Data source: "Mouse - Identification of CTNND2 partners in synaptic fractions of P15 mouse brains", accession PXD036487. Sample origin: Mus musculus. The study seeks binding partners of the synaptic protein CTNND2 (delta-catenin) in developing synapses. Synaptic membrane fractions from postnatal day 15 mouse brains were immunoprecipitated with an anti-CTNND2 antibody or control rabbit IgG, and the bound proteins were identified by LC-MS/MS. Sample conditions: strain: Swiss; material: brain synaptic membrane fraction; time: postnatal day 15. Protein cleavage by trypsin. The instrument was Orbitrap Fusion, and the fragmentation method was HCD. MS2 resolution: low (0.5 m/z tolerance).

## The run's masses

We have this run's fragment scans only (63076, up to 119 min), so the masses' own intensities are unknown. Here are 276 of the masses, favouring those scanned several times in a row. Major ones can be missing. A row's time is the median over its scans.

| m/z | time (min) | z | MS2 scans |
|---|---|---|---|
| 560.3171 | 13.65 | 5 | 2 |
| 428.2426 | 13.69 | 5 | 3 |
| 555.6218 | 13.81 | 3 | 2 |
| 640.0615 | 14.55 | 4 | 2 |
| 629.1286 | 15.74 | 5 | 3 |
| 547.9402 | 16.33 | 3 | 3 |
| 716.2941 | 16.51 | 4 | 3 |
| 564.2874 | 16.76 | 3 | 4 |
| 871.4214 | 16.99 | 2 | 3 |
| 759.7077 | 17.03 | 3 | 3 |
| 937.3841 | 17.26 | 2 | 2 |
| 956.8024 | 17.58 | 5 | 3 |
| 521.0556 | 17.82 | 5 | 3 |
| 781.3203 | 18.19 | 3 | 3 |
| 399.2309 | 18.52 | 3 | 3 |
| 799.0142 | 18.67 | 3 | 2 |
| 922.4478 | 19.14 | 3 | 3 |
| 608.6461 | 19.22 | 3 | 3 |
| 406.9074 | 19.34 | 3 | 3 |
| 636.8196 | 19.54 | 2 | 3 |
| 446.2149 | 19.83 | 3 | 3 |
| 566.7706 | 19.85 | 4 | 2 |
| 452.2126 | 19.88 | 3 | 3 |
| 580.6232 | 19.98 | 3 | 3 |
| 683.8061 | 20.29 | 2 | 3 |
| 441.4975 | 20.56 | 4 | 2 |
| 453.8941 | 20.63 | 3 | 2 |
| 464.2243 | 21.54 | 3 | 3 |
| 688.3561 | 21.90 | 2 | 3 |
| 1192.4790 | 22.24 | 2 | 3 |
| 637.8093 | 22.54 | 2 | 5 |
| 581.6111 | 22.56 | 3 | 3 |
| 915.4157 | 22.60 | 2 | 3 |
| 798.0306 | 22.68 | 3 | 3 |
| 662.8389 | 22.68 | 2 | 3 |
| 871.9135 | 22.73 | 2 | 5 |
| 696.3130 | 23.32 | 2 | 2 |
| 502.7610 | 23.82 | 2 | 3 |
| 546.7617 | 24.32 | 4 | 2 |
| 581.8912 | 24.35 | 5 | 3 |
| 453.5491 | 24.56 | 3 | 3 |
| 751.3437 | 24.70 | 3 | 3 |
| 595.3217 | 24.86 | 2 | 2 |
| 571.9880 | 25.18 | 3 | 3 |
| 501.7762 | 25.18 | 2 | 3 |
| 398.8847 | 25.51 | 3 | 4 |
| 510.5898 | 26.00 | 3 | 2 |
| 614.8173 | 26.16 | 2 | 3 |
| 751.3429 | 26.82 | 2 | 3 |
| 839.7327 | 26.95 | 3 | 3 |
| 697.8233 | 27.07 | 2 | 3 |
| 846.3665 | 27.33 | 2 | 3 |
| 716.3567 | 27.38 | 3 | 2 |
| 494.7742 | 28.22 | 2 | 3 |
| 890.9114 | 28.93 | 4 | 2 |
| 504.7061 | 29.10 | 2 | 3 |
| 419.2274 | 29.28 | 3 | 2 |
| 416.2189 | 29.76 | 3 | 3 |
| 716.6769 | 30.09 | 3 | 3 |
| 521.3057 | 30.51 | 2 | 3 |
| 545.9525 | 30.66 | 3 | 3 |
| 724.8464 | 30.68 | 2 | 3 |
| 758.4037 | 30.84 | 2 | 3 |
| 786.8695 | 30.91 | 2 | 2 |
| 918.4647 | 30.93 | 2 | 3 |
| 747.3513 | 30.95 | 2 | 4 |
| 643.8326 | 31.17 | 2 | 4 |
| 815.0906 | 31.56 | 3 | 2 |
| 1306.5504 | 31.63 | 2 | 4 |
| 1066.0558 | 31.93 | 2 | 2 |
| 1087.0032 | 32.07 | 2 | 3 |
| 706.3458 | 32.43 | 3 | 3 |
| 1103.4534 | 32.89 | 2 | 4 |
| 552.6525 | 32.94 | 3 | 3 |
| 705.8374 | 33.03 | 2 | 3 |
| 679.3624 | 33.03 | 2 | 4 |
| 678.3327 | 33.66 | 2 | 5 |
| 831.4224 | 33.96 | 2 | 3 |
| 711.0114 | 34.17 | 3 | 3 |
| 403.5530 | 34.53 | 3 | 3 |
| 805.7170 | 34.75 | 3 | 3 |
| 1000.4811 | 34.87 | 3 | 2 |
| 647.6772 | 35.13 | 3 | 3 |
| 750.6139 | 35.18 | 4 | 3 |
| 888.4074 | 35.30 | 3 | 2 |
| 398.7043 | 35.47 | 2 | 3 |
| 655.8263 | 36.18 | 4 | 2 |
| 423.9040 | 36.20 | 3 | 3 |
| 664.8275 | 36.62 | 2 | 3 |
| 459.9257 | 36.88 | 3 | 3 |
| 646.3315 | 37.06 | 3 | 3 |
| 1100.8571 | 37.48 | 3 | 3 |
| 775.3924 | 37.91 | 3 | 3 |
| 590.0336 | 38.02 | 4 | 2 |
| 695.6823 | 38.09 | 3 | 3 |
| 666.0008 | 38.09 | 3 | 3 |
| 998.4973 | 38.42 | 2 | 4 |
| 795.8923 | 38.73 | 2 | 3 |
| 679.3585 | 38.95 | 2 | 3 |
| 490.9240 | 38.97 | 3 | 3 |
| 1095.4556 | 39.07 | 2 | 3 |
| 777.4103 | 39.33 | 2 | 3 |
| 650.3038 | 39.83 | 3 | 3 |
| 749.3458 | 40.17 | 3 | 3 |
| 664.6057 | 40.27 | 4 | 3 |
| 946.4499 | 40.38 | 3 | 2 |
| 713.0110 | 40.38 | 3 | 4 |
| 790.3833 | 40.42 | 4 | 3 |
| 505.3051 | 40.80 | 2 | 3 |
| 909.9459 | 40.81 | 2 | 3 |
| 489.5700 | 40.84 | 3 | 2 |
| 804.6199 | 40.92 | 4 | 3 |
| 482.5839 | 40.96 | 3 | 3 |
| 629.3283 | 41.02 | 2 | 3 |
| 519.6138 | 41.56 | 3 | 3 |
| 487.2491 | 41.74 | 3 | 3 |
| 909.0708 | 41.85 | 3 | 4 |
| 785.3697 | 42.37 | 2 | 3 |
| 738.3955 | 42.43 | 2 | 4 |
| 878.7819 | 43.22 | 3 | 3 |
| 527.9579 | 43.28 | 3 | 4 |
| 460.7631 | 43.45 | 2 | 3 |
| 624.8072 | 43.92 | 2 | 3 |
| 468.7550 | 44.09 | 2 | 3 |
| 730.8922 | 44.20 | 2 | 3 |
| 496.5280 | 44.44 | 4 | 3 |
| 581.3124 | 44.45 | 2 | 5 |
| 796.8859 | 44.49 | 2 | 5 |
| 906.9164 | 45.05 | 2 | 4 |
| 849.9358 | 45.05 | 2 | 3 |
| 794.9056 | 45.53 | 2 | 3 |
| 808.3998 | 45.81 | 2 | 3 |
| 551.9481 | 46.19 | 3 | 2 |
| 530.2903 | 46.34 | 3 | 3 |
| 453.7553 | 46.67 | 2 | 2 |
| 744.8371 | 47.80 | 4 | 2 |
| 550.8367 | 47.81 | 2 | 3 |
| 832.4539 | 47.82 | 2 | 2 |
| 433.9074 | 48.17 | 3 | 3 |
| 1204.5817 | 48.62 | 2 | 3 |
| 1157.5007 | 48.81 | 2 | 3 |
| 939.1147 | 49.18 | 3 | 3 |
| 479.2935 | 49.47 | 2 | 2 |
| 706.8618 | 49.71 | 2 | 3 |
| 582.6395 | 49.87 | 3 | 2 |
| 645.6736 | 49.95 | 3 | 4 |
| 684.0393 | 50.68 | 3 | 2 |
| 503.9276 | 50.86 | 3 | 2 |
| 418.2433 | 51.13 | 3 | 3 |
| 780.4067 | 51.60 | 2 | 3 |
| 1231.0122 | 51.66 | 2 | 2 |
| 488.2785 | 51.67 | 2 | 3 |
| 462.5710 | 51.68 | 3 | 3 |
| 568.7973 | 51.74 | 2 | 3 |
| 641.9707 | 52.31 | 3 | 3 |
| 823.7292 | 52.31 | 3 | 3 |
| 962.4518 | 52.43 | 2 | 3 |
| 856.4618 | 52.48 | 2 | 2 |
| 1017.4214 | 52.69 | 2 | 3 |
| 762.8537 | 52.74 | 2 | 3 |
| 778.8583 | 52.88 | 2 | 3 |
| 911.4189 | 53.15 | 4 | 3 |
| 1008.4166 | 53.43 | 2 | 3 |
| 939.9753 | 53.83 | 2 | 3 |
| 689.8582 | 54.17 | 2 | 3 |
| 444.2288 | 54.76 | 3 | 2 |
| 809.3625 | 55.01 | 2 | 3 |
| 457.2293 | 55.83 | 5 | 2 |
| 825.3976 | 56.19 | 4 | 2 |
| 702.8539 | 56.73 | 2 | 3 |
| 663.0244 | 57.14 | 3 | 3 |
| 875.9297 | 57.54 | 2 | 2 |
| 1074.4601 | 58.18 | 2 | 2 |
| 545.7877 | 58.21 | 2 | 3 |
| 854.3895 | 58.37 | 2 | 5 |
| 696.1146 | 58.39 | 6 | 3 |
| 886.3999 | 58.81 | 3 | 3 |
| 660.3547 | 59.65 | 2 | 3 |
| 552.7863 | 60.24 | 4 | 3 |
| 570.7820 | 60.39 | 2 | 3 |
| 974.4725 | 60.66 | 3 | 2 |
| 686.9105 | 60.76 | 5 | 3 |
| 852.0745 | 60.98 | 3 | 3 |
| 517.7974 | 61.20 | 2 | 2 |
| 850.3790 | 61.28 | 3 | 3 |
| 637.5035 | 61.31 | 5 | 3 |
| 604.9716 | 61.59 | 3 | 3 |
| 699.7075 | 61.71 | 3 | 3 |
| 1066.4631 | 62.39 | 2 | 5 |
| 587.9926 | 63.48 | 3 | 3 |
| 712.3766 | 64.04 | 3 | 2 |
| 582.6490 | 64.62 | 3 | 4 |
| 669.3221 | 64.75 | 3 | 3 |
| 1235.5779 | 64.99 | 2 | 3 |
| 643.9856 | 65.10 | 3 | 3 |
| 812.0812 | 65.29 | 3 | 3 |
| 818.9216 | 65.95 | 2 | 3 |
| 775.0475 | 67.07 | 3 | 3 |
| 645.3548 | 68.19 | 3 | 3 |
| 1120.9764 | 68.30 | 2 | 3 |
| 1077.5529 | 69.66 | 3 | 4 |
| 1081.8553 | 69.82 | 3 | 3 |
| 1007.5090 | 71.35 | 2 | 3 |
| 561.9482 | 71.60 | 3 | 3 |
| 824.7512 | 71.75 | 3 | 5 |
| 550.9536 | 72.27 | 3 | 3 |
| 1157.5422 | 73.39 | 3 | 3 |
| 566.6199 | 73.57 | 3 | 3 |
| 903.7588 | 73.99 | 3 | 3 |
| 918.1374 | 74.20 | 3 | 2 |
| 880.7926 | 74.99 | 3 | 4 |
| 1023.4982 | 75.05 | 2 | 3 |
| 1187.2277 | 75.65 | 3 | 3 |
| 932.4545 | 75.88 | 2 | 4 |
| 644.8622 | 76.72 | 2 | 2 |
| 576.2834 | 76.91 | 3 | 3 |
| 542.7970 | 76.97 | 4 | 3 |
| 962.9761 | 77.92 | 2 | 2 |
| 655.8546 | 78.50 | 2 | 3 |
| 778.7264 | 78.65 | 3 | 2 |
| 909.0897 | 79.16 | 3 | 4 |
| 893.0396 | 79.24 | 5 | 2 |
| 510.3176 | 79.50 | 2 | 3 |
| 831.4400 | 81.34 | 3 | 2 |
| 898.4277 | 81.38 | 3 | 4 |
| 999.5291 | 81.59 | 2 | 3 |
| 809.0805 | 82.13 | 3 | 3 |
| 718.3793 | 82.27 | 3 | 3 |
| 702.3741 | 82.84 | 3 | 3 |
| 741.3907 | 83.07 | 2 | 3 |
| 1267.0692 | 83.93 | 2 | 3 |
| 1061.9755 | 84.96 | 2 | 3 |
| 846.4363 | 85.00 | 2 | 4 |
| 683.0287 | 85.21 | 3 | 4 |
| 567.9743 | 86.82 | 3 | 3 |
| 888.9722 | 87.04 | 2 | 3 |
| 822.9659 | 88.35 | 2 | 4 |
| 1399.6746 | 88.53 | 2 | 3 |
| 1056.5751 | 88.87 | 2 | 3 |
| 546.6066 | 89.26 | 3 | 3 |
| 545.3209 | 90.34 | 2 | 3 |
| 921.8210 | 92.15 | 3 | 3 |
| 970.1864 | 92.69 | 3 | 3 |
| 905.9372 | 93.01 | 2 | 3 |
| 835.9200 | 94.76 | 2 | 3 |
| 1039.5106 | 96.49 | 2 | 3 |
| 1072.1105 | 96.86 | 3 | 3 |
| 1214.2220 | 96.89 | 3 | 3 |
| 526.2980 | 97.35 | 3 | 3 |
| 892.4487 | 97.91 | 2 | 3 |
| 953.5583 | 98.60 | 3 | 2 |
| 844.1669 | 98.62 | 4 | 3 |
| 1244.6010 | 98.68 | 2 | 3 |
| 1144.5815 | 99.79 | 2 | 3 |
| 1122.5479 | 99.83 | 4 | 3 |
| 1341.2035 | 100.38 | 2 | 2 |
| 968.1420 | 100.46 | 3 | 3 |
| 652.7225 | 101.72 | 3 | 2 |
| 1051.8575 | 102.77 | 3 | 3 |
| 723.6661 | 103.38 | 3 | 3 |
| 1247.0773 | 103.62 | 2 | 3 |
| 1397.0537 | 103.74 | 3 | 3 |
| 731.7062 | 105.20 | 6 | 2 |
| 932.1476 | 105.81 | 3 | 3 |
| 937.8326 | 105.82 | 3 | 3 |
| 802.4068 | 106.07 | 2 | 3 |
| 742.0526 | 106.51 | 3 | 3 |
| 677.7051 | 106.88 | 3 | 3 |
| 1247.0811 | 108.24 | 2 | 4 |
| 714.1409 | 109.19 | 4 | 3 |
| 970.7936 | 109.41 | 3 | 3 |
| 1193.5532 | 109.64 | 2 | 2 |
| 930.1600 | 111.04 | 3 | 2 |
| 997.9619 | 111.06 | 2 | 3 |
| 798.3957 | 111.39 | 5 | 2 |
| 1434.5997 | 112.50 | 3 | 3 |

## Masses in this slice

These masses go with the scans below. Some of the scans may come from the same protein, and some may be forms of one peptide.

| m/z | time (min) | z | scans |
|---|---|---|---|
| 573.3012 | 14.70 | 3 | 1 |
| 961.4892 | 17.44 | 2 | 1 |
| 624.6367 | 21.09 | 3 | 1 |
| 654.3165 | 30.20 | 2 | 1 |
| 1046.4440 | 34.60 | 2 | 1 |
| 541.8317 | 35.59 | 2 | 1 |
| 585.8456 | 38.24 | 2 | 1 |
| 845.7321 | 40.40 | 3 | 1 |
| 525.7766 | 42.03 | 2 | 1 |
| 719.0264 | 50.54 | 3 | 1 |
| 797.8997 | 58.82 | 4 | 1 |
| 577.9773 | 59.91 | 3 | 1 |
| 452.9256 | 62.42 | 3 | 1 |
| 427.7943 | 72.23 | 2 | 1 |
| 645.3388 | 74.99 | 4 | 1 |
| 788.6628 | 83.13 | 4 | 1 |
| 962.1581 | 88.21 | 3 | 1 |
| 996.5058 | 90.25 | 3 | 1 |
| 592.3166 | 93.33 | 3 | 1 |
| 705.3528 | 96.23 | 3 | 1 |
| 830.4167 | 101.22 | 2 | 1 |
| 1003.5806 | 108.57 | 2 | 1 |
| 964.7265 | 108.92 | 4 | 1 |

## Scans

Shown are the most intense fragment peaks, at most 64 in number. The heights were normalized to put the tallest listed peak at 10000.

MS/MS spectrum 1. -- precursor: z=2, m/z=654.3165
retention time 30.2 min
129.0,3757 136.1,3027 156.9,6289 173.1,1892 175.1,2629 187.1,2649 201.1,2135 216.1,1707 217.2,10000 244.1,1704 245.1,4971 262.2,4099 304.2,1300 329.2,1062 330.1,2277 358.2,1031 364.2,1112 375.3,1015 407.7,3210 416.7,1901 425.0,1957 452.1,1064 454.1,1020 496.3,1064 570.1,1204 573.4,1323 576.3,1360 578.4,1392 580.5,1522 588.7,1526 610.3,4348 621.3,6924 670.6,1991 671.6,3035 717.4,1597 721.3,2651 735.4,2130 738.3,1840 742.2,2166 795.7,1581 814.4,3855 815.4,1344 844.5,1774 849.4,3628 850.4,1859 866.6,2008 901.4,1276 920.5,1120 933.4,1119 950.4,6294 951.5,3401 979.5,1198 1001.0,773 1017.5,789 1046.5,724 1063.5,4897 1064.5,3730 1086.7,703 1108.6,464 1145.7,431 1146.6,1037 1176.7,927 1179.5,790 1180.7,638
Peak labels: 175.1 is y1 | 262.2 is y2 | 735.4 is y6 | 849.4 is y7 | 950.4 is y8 | 1063.5 is y9 | 1176.7 is y10 | 245.1 is b2 | 358.2 is b3 | 573.4 is b5 | 244.1 is y2-H2O | 933.4 is y8-NH3 | 217.2 is a2 | 330.1 is a3 | 850.4 is y7 iso1 | 951.5 is y8 iso1 | 1064.5 is y9 iso1
Top candidate: MLLTNTQEDSR, probability 0.99

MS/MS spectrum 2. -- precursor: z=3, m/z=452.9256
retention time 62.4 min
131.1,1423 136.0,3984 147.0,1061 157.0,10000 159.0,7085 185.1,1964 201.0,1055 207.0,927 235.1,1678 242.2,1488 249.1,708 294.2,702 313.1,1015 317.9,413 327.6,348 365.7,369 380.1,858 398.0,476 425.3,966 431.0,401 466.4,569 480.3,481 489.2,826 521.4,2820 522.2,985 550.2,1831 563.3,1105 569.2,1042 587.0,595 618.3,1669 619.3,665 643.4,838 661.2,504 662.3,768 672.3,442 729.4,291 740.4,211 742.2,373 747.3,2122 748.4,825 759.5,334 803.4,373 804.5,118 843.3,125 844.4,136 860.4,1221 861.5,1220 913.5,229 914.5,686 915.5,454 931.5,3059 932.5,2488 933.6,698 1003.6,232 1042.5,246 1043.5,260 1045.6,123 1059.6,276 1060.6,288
Peak labels: 147.0 is y1 | 489.2 is y3 | 618.3 is y4 | 747.3 is y5 | 860.4 is y6 | 431.0 is y6++ | 931.5 is y7 | 466.4 is y7++ | 1059.6 is y8 | 587.0 is y9++ | 643.4 is y10++ | 185.1 is b2 | 913.5 is y7-H2O | 1042.5 is y8-NH3 | 521.4 is y8-H2O++ | 480.3 is b5-NH3 | 157.0 is a2 | 159.0 is Imm-W | 619.3 is y4 iso1 | 748.4 is y5 iso1
Top candidate: ALLQALEERWK, probability 0.99

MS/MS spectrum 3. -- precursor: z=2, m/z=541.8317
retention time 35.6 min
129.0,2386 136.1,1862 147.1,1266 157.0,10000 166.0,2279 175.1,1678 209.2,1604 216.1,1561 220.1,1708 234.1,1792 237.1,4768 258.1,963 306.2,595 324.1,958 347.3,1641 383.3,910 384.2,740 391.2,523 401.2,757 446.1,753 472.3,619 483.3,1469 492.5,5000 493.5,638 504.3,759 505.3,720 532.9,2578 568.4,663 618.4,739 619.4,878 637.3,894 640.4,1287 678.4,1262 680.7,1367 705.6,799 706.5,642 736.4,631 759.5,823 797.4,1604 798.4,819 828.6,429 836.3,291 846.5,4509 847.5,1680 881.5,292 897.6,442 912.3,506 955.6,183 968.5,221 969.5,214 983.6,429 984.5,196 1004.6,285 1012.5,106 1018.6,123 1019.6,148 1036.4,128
Peak labels: 147.1 is y1 | 234.1 is y2 | 347.3 is y3 | 759.5 is y7 | 846.5 is y8 | 983.6 is y9 | 492.5 is y9++ | 237.1 is b2 | 324.1 is b3 | 637.3 is b6 | 736.4 is b7 | 129.0 is y1-H2O | 216.1 is y2-H2O | 828.6 is y8-H2O | 483.3 is y9-H2O++ | 220.1 is b2-NH3 | 306.2 is b3-H2O | 619.4 is b6-H2O | 209.2 is a2 | 532.9 is precursor-H2O++ | 847.5 is y8 iso1 | 984.5 is y9 iso1
Top candidate: VHSLSLVLSK, probability 0.99

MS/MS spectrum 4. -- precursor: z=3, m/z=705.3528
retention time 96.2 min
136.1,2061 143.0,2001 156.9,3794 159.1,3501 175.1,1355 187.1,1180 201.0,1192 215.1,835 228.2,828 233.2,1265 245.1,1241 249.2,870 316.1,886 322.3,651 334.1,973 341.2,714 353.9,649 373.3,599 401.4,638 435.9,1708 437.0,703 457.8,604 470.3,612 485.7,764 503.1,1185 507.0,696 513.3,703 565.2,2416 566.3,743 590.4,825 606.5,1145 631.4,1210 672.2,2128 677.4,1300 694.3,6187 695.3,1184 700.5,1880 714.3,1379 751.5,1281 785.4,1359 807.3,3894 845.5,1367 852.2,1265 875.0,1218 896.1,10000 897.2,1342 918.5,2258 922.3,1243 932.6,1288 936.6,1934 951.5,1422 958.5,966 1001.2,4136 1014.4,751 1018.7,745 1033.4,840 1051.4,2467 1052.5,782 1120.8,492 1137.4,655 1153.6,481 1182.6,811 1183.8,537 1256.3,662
Peak labels: 175.1 is y1 | 322.3 is y2 | 565.2 is y4 | 694.3 is y5 | 807.3 is y6 | 936.6 is y7 | 1051.4 is y8 | 1182.6 is y9 | 631.4 is b5 | 316.1 is b5++ | 845.5 is b7 | 932.6 is b8 | 156.9 is y1-H2O | 714.3 is b6-H2O | 457.8 is b8-H2O++ | 233.2 is a2 | 918.5 is y15-H2O++ or y7-H2O | 566.3 is y4 iso1 | 695.3 is y5 iso1 | 1052.5 is y8 iso1
Top candidate: FLKELTLSMDELEENFR, probability 0.99

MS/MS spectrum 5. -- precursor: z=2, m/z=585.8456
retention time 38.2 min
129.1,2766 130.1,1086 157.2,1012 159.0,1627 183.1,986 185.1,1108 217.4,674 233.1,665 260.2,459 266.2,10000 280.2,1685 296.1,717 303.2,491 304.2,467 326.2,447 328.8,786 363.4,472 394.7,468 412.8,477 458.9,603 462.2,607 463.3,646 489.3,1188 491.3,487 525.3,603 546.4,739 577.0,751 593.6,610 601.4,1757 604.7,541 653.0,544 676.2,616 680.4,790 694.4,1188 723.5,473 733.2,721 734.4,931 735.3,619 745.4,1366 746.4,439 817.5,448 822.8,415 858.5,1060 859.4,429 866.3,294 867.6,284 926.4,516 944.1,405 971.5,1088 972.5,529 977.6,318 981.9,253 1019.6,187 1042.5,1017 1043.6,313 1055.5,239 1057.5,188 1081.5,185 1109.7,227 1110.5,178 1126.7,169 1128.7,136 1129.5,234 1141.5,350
Peak labels: 304.2 is y2 | 546.4 is y4 | 745.4 is y6 | 858.5 is y7 | 971.5 is y8 | 1042.5 is y9 | 867.6 is b8 | 157.2 is y1-H2O | 183.1 is b2-NH3 | 296.1 is b3-NH3 | 577.0 is precursor-H2O++ | 746.4 is y6 iso1 | 859.4 is y7 iso1 | 972.5 is y8 iso1 | 1043.6 is y9 iso1
Top candidate: KALLQALEER, probability 0.90

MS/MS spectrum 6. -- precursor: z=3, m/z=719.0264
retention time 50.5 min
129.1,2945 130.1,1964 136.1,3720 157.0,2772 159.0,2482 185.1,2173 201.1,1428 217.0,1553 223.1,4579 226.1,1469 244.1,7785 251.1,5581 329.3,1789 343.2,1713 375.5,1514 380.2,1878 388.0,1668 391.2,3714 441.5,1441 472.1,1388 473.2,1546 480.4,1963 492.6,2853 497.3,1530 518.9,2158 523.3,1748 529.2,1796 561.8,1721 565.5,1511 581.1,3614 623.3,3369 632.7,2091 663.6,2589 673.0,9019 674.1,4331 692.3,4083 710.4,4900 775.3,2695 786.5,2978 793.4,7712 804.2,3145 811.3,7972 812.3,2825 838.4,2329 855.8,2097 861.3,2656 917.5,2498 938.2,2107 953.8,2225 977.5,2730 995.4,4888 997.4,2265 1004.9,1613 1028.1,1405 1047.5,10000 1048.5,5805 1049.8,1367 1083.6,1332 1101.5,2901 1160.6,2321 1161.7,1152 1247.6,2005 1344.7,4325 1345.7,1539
Peak labels: 244.1 is y2 | 391.2 is y3 | 1047.5 is y9 | 1160.6 is y10 | 581.1 is y10++ | 1247.6 is y11 | 1344.7 is y12 | 673.0 is y12++ | 251.1 is b2 | 380.2 is b3 | 623.3 is b6 | 710.4 is b7 | 811.3 is b8 | 995.4 is b10 | 1004.9 is b19++ | 129.1 is y1-H2O | 226.1 is y2-H2O | 786.5 is y15-H2O++ | 692.3 is b7-H2O | 793.4 is b8-H2O | 223.1 is a2 | 812.3 is b8 iso1 | 1048.5 is y9 iso1 | 1161.7 is y10 iso1 | 1345.7 is y12 iso1
Top candidate: HLEDAGSTPSIGENDLKFPK, probability 0.99

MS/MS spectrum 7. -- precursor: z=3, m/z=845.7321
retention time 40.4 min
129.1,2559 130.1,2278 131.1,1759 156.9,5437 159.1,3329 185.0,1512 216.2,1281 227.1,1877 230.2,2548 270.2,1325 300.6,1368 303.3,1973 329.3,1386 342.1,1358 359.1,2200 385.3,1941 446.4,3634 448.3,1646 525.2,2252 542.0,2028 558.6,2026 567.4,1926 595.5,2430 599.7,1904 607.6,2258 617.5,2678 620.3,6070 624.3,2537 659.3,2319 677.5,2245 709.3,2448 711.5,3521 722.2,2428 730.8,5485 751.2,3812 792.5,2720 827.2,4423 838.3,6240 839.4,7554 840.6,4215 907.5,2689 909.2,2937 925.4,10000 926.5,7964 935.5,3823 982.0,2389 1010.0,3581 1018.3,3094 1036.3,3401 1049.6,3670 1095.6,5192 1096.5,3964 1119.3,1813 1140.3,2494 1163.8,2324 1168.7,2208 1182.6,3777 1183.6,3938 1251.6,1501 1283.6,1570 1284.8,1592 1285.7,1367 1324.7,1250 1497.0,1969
Peak labels: 359.1 is y3 | 446.4 is y4 | 620.3 is y6 | 751.2 is y7 | 838.3 is y8 | 925.4 is y9 | 1095.6 is y11 | 1182.6 is y12 | 1283.6 is y13 | 982.0 is y19++ | 270.2 is b2 | 1049.6 is b9 | 525.2 is b9++ | 1251.6 is b11 | 907.5 is y9-H2O | 711.5 is b13-H2O++ | 329.3 is a3 | 839.4 is precursor-H2O+++ | 1096.5 is y11 iso1 | 1284.8 is y13 iso1
Top candidate: IRSQSFNTDTTTSGISSMSSSPSR as its M+1 isotope, probability 0.99

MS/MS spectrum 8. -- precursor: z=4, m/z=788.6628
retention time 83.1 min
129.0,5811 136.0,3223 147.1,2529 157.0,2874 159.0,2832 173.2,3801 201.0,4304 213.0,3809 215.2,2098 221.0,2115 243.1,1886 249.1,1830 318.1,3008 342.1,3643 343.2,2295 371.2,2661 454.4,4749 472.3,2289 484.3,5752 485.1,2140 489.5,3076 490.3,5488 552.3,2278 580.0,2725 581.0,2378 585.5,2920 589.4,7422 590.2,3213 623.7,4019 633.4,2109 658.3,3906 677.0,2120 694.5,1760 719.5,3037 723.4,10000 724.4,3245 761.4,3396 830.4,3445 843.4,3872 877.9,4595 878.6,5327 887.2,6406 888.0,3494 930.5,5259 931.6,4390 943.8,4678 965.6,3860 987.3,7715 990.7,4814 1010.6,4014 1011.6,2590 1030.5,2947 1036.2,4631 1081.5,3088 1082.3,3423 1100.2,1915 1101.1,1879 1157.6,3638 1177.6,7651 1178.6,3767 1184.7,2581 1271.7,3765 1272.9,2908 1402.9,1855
Peak labels: 147.1 is y1 | 723.4 is y7 | 965.6 is y9 | 1177.6 is y11 | 243.1 is b2 | 371.2 is b3 | 484.3 is b4 | 694.5 is b6 | 490.3 is b8++ | 719.5 is b12++ | 843.4 is b14++ | 887.2 is b15++ | 943.8 is b16++ | 987.3 is b17++ | 1157.6 is b20++ | 215.2 is a2 | 724.4 is y7 iso1 | 1178.6 is y11 iso1
Top candidate: LEKIPIERESELTFSLSPDELGTSSIMK as its M+2 isotope, probability 0.99

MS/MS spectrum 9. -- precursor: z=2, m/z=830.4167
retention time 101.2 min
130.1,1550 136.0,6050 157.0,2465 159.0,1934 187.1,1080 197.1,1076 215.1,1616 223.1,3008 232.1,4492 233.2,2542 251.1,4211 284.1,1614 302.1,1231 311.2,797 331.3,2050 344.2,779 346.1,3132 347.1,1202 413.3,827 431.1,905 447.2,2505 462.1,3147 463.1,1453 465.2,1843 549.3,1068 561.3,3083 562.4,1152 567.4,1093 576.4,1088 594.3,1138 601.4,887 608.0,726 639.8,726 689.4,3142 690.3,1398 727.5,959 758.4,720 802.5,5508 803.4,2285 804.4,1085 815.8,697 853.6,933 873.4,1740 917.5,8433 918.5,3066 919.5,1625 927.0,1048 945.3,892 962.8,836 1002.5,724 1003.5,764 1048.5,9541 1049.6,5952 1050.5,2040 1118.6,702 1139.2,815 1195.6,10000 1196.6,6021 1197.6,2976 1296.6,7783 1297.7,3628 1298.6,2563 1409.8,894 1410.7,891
Peak labels: 232.1 is y2 | 331.3 is y3 | 462.1 is y4 | 561.3 is y5 | 689.4 is y6 | 802.5 is y7 | 917.5 is y8 | 1048.5 is y9 | 1195.6 is y10 | 1296.6 is y11 | 1409.8 is y12 | 251.1 is b2 | 465.2 is b4 | 215.1 is y2-NH3 | 639.8 is y11-H2O++ | 346.1 is b3-H2O | 447.2 is b4-H2O | 594.3 is b5-H2O | 223.1 is a2 | 562.4 is y5 iso1 | 690.3 is y6 iso1 | 803.4 is y7 iso1 | 918.5 is y8 iso1 | 1049.6 is y9 iso1 | 1196.6 is y10 iso1 | 1297.7 is y11 iso1
Top candidate: YSLTFMDLQVMVGR, probability 0.99

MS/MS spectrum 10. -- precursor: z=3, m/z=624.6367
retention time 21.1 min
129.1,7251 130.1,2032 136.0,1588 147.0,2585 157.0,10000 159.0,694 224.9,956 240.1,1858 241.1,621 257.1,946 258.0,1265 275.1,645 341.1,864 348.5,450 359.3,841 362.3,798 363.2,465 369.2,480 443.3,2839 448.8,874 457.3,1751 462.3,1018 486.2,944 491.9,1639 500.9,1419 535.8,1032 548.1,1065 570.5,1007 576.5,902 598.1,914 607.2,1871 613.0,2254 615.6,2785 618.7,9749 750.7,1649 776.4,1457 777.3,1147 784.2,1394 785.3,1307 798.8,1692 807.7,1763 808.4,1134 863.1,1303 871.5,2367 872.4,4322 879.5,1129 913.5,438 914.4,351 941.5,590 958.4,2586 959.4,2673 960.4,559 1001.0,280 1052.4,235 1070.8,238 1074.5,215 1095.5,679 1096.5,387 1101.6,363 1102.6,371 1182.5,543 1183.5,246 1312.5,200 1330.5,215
Peak labels: 147.0 is y1 | 275.1 is y2 | 362.3 is y3 | 784.2 is y7 | 958.4 is y9 | 1095.5 is y10 | 548.1 is y10++ | 1182.5 is y11 | 750.7 is y14++ | 807.7 is y15++ | 258.0 is b2 | 776.4 is b7 | 913.5 is b8 | 457.3 is b8++ | 129.1 is y1-H2O | 257.1 is y2-H2O | 941.5 is y9-NH3 | 1312.5 is y12-NH3 | 240.1 is b2-H2O | 491.9 is b9-H2O++ | 500.9 is b9++ or y14+++ | 863.1 is b16++ or y16-H2O++ | 618.7 is precursor-H2O+++ | 1096.5 is y10 iso1 | 1183.5 is y11 iso1
Top candidate: KENGLFSHSSFSSTSQK as its M+1 isotope, probability 0.98

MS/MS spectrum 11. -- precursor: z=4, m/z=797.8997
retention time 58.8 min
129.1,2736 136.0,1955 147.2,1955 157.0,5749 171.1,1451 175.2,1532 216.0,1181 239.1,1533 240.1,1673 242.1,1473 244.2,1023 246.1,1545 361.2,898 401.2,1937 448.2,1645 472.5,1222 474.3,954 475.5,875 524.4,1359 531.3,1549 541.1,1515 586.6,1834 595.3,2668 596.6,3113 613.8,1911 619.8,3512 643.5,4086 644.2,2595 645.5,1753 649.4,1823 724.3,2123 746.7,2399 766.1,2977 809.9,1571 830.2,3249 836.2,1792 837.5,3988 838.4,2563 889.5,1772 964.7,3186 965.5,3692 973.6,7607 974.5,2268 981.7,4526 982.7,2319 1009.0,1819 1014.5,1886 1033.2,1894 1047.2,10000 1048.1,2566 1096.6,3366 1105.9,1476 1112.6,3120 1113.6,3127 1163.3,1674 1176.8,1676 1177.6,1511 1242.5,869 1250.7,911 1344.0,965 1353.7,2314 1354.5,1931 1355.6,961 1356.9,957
Peak labels: 147.2 is y1 | 246.1 is y2 | 361.2 is y3 | 448.2 is y4 | 595.3 is y5 | 724.3 is y6 | 837.5 is y7 | 965.5 is y8 | 1096.6 is y9 | 766.1 is y13++ | 1105.9 is y20++ | 830.2 is b16++ | 596.6 is b17+++ | 973.6 is b19++ | 1047.2 is b20++ | 1112.6 is b21++ | 1176.8 is b22++ | 129.1 is y1-H2O | 240.1 is b3-H2O | 964.7 is b19-H2O++ | 838.4 is y7 iso1
Top candidate: GTVTLLHKEQGTAHANESAFMQLEFSDVK, probability 0.98

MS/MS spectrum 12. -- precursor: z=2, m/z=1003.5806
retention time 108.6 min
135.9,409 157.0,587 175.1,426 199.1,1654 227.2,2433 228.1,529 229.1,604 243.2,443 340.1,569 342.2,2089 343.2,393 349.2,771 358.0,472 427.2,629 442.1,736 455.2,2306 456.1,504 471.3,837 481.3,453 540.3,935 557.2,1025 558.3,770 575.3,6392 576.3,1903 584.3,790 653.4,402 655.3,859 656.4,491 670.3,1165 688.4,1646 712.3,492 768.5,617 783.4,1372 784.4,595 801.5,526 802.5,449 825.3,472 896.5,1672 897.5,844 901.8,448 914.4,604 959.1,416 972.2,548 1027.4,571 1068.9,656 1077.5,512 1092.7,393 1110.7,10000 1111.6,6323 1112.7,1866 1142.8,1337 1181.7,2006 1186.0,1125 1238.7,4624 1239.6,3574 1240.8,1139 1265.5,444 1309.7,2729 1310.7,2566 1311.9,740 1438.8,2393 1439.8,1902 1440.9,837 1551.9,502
Peak labels: 175.1 is y1 | 349.2 is y3 | 575.3 is y5 | 688.4 is y6 | 801.5 is y7 | 914.4 is y8 | 1110.7 is y10 | 1181.7 is y11 | 1238.7 is y12 | 1309.7 is y13 | 655.3 is y13++ | 1438.8 is y14 | 1551.9 is y15 | 227.2 is b2 | 455.2 is b4 | 768.5 is b7 | 896.5 is b9 | 157.0 is y1-H2O | 557.2 is y5-H2O | 670.3 is y6-H2O | 783.4 is y7-H2O | 199.1 is a2 | 427.2 is a4 | 540.3 is a5 | 456.1 is b4 iso1 | 576.3 is y5 iso1 | 1111.6 is y10 iso1 | 1239.6 is y12 iso1 | 1310.7 is y13 iso1 | 1439.8 is y14 iso1
Top candidate: ILLDIEAGAPVLLIPESSR, probability 0.99

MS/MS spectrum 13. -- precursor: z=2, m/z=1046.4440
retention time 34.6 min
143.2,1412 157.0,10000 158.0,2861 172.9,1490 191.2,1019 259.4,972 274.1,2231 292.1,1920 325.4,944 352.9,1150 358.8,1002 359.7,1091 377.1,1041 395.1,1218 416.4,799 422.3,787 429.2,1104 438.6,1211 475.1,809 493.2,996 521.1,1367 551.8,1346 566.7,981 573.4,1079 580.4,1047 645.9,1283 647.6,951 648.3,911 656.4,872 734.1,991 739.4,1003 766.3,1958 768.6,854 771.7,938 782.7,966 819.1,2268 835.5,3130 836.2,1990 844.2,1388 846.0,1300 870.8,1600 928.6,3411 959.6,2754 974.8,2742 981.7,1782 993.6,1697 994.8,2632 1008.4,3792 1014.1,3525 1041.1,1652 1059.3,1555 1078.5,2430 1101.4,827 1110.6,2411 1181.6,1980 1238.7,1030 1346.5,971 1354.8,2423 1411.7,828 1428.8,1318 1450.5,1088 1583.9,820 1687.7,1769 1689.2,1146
Peak labels: 422.3 is y4 | 580.4 is y6 | 1110.6 is y11 | 1181.6 is y12 | 1238.7 is y13 | 1687.7 is y18 | 292.1 is b3 | 739.4 is b8 | 835.5 is y18-H2O++ | 274.1 is b3-H2O
Top candidate: FSGISGCSDGASQEEGSASSTK, probability 0.90

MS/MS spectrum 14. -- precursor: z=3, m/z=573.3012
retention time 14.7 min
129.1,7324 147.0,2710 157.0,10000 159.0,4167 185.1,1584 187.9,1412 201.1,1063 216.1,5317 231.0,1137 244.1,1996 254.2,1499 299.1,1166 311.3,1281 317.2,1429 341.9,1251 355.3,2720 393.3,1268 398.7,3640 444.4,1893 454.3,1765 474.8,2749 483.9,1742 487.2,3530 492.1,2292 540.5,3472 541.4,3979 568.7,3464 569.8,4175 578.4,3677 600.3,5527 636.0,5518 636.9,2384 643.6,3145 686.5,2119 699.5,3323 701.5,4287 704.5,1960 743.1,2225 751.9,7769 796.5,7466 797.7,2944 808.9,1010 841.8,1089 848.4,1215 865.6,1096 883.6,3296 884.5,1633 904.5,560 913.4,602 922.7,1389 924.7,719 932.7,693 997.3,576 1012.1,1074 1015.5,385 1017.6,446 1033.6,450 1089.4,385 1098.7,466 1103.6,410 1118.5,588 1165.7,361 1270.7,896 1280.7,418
Peak labels: 147.0 is y1 | 244.1 is y2 | 487.2 is y4 | 600.3 is y5 | 699.5 is y6 | 796.5 is y7 | 398.7 is y7++ | 883.6 is y8 | 1098.7 is y10 | 578.4 is y11++ | 1270.7 is y12 | 636.0 is y12++ | 701.5 is y13++ | 751.9 is y14++ | 808.9 is y15++ | 216.1 is b2 | 317.2 is b3 | 1118.5 is b11 | 129.1 is y1-H2O | 865.6 is y8-H2O | 743.1 is y14-H2O++ | 299.1 is b3-H2O | 904.5 is b9-H2O | 884.5 is y8 iso1
Top candidate: TNTMN[+0.9840]GSKSPVISRPK, probability 0.98

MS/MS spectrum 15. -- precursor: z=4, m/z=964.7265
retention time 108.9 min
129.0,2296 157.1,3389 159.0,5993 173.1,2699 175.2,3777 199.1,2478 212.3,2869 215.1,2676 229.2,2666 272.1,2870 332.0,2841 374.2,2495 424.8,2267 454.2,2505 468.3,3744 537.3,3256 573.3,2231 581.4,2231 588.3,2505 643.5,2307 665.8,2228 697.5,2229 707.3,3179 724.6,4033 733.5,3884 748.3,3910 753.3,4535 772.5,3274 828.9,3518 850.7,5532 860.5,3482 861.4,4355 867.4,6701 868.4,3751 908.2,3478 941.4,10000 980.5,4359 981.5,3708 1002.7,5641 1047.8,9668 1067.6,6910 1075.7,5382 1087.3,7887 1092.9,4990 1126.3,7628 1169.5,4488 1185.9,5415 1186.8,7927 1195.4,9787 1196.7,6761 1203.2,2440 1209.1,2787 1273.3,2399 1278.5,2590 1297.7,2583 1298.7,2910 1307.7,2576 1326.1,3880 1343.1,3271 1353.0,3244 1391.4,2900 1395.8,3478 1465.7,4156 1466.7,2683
Peak labels: 175.2 is y1 | 537.3 is y5 | 753.3 is y7 | 867.4 is y8 | 980.5 is y9 | 1067.6 is y10 | 1465.7 is y14 | 332.0 is b5++ | 860.5 is b7 | 772.5 is b13++ | 828.9 is b14++ | 1002.7 is b17++ | 1195.4 is b21++ | 157.1 is y1-H2O | 1169.5 is b32+++ or b10-H2O | 159.0 is Imm-W | 868.4 is y8 iso1 | 1466.7 is y14 iso1
Top candidate: KHLWPVVPDDVEQLCN[+0.9840]ELSSVPSTLSLNSESTSSR as its M+1 isotope, probability 0.50; else KHLWPVVPDDVEQLCNELSSVPSTLSLNSESTSSR as its M+2 isotope, probability 0.35; else none of these, probability 0.15
A deamidated peptide is hard to tell from a heavier isotope of the unmodified one.

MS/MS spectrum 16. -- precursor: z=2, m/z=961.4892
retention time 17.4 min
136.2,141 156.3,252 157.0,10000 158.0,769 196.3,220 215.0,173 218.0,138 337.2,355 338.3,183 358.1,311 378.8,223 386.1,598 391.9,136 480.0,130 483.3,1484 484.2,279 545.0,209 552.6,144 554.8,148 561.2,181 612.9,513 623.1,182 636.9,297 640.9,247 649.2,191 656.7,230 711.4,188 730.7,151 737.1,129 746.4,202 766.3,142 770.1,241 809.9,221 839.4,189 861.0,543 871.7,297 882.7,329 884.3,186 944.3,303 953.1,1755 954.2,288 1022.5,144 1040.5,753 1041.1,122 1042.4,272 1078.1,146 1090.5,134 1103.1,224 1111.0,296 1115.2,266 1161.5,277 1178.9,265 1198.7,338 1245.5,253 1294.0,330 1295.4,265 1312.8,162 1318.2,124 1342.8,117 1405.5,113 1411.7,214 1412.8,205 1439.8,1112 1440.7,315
Peak labels: 386.1 is y4 | 483.3 is y5 | 861.0 is y17++ | 358.1 is b3 | 1040.5 is b10 | 1439.8 is b14 | 1411.7 is a14 | 484.2 is y5 iso1 | 1440.7 is b14 iso1
Top candidate: NSRPSSPVNTPSSQPPAAK, probability 0.99

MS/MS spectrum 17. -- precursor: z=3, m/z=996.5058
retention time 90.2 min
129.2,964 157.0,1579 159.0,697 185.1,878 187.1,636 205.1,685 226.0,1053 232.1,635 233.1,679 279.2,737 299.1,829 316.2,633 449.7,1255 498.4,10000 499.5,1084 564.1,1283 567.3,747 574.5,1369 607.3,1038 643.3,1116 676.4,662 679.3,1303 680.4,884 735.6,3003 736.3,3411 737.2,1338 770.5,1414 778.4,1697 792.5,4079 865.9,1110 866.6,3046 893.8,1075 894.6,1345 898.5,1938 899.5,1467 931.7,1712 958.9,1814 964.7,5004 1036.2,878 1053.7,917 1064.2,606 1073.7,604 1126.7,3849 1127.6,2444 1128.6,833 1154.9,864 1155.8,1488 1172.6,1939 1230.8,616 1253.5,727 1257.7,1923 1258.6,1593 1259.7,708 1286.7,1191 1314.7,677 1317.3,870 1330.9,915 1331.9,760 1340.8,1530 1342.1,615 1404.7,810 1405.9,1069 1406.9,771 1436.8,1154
Peak labels: 574.5 is y6 | 898.5 is y10 | 449.7 is y10++ | 498.4 is y11++ | 1126.7 is y12 | 1257.7 is y13 | 1404.7 is y14 | 770.5 is y23+++ | 233.1 is b2 | 679.3 is b6 | 643.3 is b12++ | 736.3 is b14++ | 792.5 is b15++ | 865.9 is b16++ | 931.7 is b17++ | 129.2 is y1-H2O | 316.2 is b3-H2O | 205.1 is a2 | 1127.6 is y12 iso1 | 1258.6 is y13 iso1
Top candidate: MTTTEDPKGPQVQGLFMMPPAGVGLGSLK, probability 0.90

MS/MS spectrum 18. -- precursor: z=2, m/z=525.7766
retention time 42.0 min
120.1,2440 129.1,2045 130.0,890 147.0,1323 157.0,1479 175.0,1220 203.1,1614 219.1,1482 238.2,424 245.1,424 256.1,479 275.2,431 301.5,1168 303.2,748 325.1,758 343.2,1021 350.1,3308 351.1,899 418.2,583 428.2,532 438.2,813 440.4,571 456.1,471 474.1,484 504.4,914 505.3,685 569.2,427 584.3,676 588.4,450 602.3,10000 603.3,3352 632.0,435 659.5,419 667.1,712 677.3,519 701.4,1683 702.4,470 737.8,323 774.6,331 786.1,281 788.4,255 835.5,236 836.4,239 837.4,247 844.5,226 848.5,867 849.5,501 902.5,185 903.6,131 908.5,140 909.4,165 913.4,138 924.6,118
Peak labels: 147.0 is y1 | 418.2 is y4 | 602.3 is y6 | 301.5 is y6++ | 701.4 is y7 | 848.5 is y8 | 203.1 is b2 | 350.1 is b3 | 129.1 is y1-H2O | 584.3 is y6-H2O | 175.0 is a2 | 120.1 is Imm-F | 351.1 is b3 iso1 | 603.3 is y6 iso1 | 702.4 is y7 iso1 | 849.5 is y8 iso1
Top candidate: SDFVPSASIK, probability 0.99

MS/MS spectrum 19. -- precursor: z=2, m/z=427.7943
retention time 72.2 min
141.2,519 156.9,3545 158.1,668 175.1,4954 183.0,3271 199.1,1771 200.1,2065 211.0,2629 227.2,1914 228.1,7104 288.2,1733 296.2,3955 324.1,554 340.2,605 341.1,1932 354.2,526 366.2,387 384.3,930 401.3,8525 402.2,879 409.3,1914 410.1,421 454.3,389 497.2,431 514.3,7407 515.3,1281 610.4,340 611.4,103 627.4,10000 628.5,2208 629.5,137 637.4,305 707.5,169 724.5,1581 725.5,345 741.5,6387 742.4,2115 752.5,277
Peak labels: 175.1 is y1 | 288.2 is y2 | 401.3 is y3 | 514.3 is y4 | 627.4 is y5 | 741.5 is y6 | 228.1 is b2 | 341.1 is b3 | 454.3 is b4 | 384.3 is y3-NH3 | 497.2 is y4-NH3 | 610.4 is y5-NH3 | 724.5 is y6-NH3 | 211.0 is b2-NH3 | 324.1 is b3-NH3 | 200.1 is a2 | 402.2 is y3 iso1 | 515.3 is y4 iso1 | 611.4 is y5-NH3 iso1 | 628.5 is y5 iso1 | 725.5 is y6-NH3 iso1 | 742.4 is y6 iso1
Top candidate: LNLLLLR, probability 0.98

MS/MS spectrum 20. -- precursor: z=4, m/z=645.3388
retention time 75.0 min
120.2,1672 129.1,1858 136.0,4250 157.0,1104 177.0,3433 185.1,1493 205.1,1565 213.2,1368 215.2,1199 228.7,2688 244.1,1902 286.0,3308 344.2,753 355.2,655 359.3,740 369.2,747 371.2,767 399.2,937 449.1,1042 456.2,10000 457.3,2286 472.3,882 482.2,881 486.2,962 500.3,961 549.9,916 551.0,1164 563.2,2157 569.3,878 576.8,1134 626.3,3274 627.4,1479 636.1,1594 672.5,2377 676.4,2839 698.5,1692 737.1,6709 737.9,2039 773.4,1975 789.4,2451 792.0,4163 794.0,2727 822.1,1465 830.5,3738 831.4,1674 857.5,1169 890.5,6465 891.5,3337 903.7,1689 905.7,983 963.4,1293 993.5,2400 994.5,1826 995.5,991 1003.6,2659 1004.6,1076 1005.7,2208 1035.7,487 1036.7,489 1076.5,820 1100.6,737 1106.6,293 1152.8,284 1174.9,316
Peak labels: 359.3 is y3 | 456.2 is y4 | 228.7 is y4++ | 569.3 is y5 | 626.3 is y6 | 773.4 is y7 | 830.5 is y8 | 993.5 is y9 | 1106.6 is y10 | 486.2 is b8++ | 1100.6 is b9 | 551.0 is b9++ | 672.5 is b11++ | 737.1 is b12++ | 903.7 is b15++ | 1005.7 is b17++ | 157.0 is y1-H2O | 213.2 is b2-NH3 | 369.2 is b3-NH3 | 371.2 is b6-H2O++ | 120.2 is Imm-F | 136.0 is Imm-Y | 457.3 is y4 iso1 | 627.4 is y6 iso1 | 831.4 is y8 iso1 | 994.5 is y9 iso1
Top candidate: KTREPFVLEENEIYGFGLPSPR, probability 0.99

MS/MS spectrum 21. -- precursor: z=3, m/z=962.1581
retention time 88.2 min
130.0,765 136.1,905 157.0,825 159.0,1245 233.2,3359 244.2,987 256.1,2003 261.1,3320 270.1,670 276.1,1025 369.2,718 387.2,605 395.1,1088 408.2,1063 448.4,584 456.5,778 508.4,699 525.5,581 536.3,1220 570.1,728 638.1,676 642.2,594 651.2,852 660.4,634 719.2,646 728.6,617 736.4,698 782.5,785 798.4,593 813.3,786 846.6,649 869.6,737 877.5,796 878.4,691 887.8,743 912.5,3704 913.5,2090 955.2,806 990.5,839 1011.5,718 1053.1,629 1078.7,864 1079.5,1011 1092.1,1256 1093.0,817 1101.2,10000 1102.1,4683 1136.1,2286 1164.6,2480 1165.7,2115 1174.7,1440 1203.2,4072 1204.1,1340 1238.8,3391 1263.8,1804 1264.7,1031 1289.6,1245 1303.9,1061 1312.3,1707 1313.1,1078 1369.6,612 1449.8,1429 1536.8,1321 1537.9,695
Peak labels: 244.2 is y2 | 912.5 is y10 | 1011.5 is y11 | 1101.2 is y22++ | 1174.7 is y23++ | 1203.2 is y24++ | 1238.8 is y25++ | 261.1 is b2 | 408.2 is b3 | 536.3 is b5 | 1078.7 is b20++ | 1369.6 is b27++ | 130.0 is y1-NH3 | 798.4 is y9-NH3 | 1092.1 is y22-H2O++ | 233.2 is a2 | 913.5 is y10 iso1
Top candidate: FLFAGFPGTFSLQDKESVPSASPAGTPK as its M+1 isotope, probability 0.90

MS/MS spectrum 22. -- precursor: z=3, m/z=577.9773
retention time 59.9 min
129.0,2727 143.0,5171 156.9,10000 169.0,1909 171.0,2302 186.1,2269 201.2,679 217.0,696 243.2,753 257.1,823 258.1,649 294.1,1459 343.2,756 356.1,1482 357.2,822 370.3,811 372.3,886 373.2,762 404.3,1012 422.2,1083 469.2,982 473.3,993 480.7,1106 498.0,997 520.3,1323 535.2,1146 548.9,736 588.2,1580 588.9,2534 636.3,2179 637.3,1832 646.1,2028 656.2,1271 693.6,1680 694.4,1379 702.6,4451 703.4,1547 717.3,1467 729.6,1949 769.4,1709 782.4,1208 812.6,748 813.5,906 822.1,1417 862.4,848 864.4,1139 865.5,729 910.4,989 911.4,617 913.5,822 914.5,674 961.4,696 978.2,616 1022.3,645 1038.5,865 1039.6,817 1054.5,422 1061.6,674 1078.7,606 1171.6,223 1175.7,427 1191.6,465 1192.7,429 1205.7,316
Peak labels: 294.1 is y2 | 422.2 is y3 | 535.2 is y4 | 636.3 is y5 | 1078.7 is y9 | 1191.6 is y10 | 186.1 is b2 | 257.1 is b3 | 498.0 is b9++ | 548.9 is b10++ | 1061.6 is y9-NH3 | 169.0 is b2-NH3 | 129.0 is y1-H2O or b3++ | 404.3 is b4 or y3-H2O | 1192.7 is y10 iso1
Top candidate: GQAFHILNNTTIQFK, probability 0.99

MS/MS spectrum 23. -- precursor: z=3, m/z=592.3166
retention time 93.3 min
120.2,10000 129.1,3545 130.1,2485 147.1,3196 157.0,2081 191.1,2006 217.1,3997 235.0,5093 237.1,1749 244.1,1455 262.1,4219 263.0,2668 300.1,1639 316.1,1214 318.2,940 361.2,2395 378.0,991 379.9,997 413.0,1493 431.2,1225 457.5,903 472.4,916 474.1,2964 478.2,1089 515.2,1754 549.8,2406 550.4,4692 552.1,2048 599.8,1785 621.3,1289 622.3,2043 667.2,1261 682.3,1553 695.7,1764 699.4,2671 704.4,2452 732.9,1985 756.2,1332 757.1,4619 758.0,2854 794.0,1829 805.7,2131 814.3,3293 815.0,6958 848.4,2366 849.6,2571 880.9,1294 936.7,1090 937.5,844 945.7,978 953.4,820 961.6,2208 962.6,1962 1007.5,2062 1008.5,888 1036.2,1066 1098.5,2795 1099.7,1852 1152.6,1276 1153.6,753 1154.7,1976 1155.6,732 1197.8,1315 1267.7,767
Peak labels: 147.1 is y1 | 262.1 is y2 | 361.2 is y3 | 474.1 is y4 | 621.3 is y5 | 848.4 is y7 | 961.6 is y8 | 1098.5 is y9 | 549.8 is y9++ | 1197.8 is y10 | 599.8 is y10++ | 757.1 is y13++ | 378.0 is b3 | 815.0 is b14++ | 129.1 is y1-H2O | 235.0 is a2 | 814.3 is b7 or y14++ | 120.2 is Imm-F | 1099.7 is y9 iso1
Top candidate: FDDSLVHINIFLVDK, probability 0.99

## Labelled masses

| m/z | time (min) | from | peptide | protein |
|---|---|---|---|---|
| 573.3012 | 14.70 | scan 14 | TNTMN[+0.9840]GSKSPVISRPK | Enah |
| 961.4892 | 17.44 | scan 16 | NSRPSSPVNTPSSQPPAAK | Enah |
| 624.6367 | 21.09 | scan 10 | KENGLFSHSSFSSTSQK as its M+1 isotope | Vps13d |
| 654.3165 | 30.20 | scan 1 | MLLTNTQEDSR | Vps13d |
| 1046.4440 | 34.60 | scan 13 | FSGISGCSDGASQEEGSASSTK | Rictor |
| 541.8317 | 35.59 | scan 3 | VHSLSLVLSK | Vps13d |
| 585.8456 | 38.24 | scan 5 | KALLQALEER | Vps13d |
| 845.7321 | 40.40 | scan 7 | IRSQSFNTDTTTSGISSMSSSPSR as its M+1 isotope | Rictor |
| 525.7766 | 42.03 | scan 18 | SDFVPSASIK | Vps13d |
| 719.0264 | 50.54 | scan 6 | HLEDAGSTPSIGENDLKFPK | Rictor |
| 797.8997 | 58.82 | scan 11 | GTVTLLHKEQGTAHANESAFMQLEFSDVK | Vps13d |
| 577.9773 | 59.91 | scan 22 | GQAFHILNNTTIQFK | Vps13d |
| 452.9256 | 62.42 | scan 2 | ALLQALEERWK | Vps13d |
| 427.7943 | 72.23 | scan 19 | LNLLLLR | Vps13d |
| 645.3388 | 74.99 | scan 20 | KTREPFVLEENEIYGFGLPSPR | Vps13d |
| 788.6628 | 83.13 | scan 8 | LEKIPIERESELTFSLSPDELGTSSIMK as its M+2 isotope | Vps13d |
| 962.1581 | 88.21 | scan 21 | FLFAGFPGTFSLQDKESVPSASPAGTPK as its M+1 isotope | Vps13d |
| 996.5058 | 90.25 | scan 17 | MTTTEDPKGPQVQGLFMMPPAGVGLGSLK | Vps13d |
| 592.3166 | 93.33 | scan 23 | FDDSLVHINIFLVDK | Vps13d |
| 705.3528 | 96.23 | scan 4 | FLKELTLSMDELEENFR | Vps13d |
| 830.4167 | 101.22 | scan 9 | YSLTFMDLQVMVGR | Vps13d |
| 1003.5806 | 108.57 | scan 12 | ILLDIEAGAPVLLIPESSR | Vps13d |
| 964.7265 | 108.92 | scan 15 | KHLWPVVPDDVEQLCN[+0.9840]ELSSVPSTLSLNSESTSSR as its M+1 isotope (uncertain) | Rictor |

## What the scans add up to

- Scans 1, 2, 3, 4, 5, 8, 9, 10, 11, 12, 17, 18, 19, 20, 21, 22 and 23: 17 peptides of Vacuolar protein sorting 13D (Vps13d, B1ART2). These scans cover residues 111-122, 507-535, 740-750, 818-831, 1174-1180, 1300-1316, 1349-1370, 1483-1525, 1590-1606, 1781-1795, 1880-1889, 2023-2041, 2059-2086 and 2092-2130 of its 4390 residues.
- Scans 6, 7, 13 and 15: 4 peptides of Rapamycin-insensitive companion of mTOR (Rictor, Q6QI06). These scans cover residues 998-1032, 1167-1186, 1214-1237 and 1569-1590 of its 1708 residues.
- Scans 14 and 16: 2 peptides of Protein enabled homolog (Enah, Q03173). These scans cover residues 350-368 and 732-747 of its 802 residues.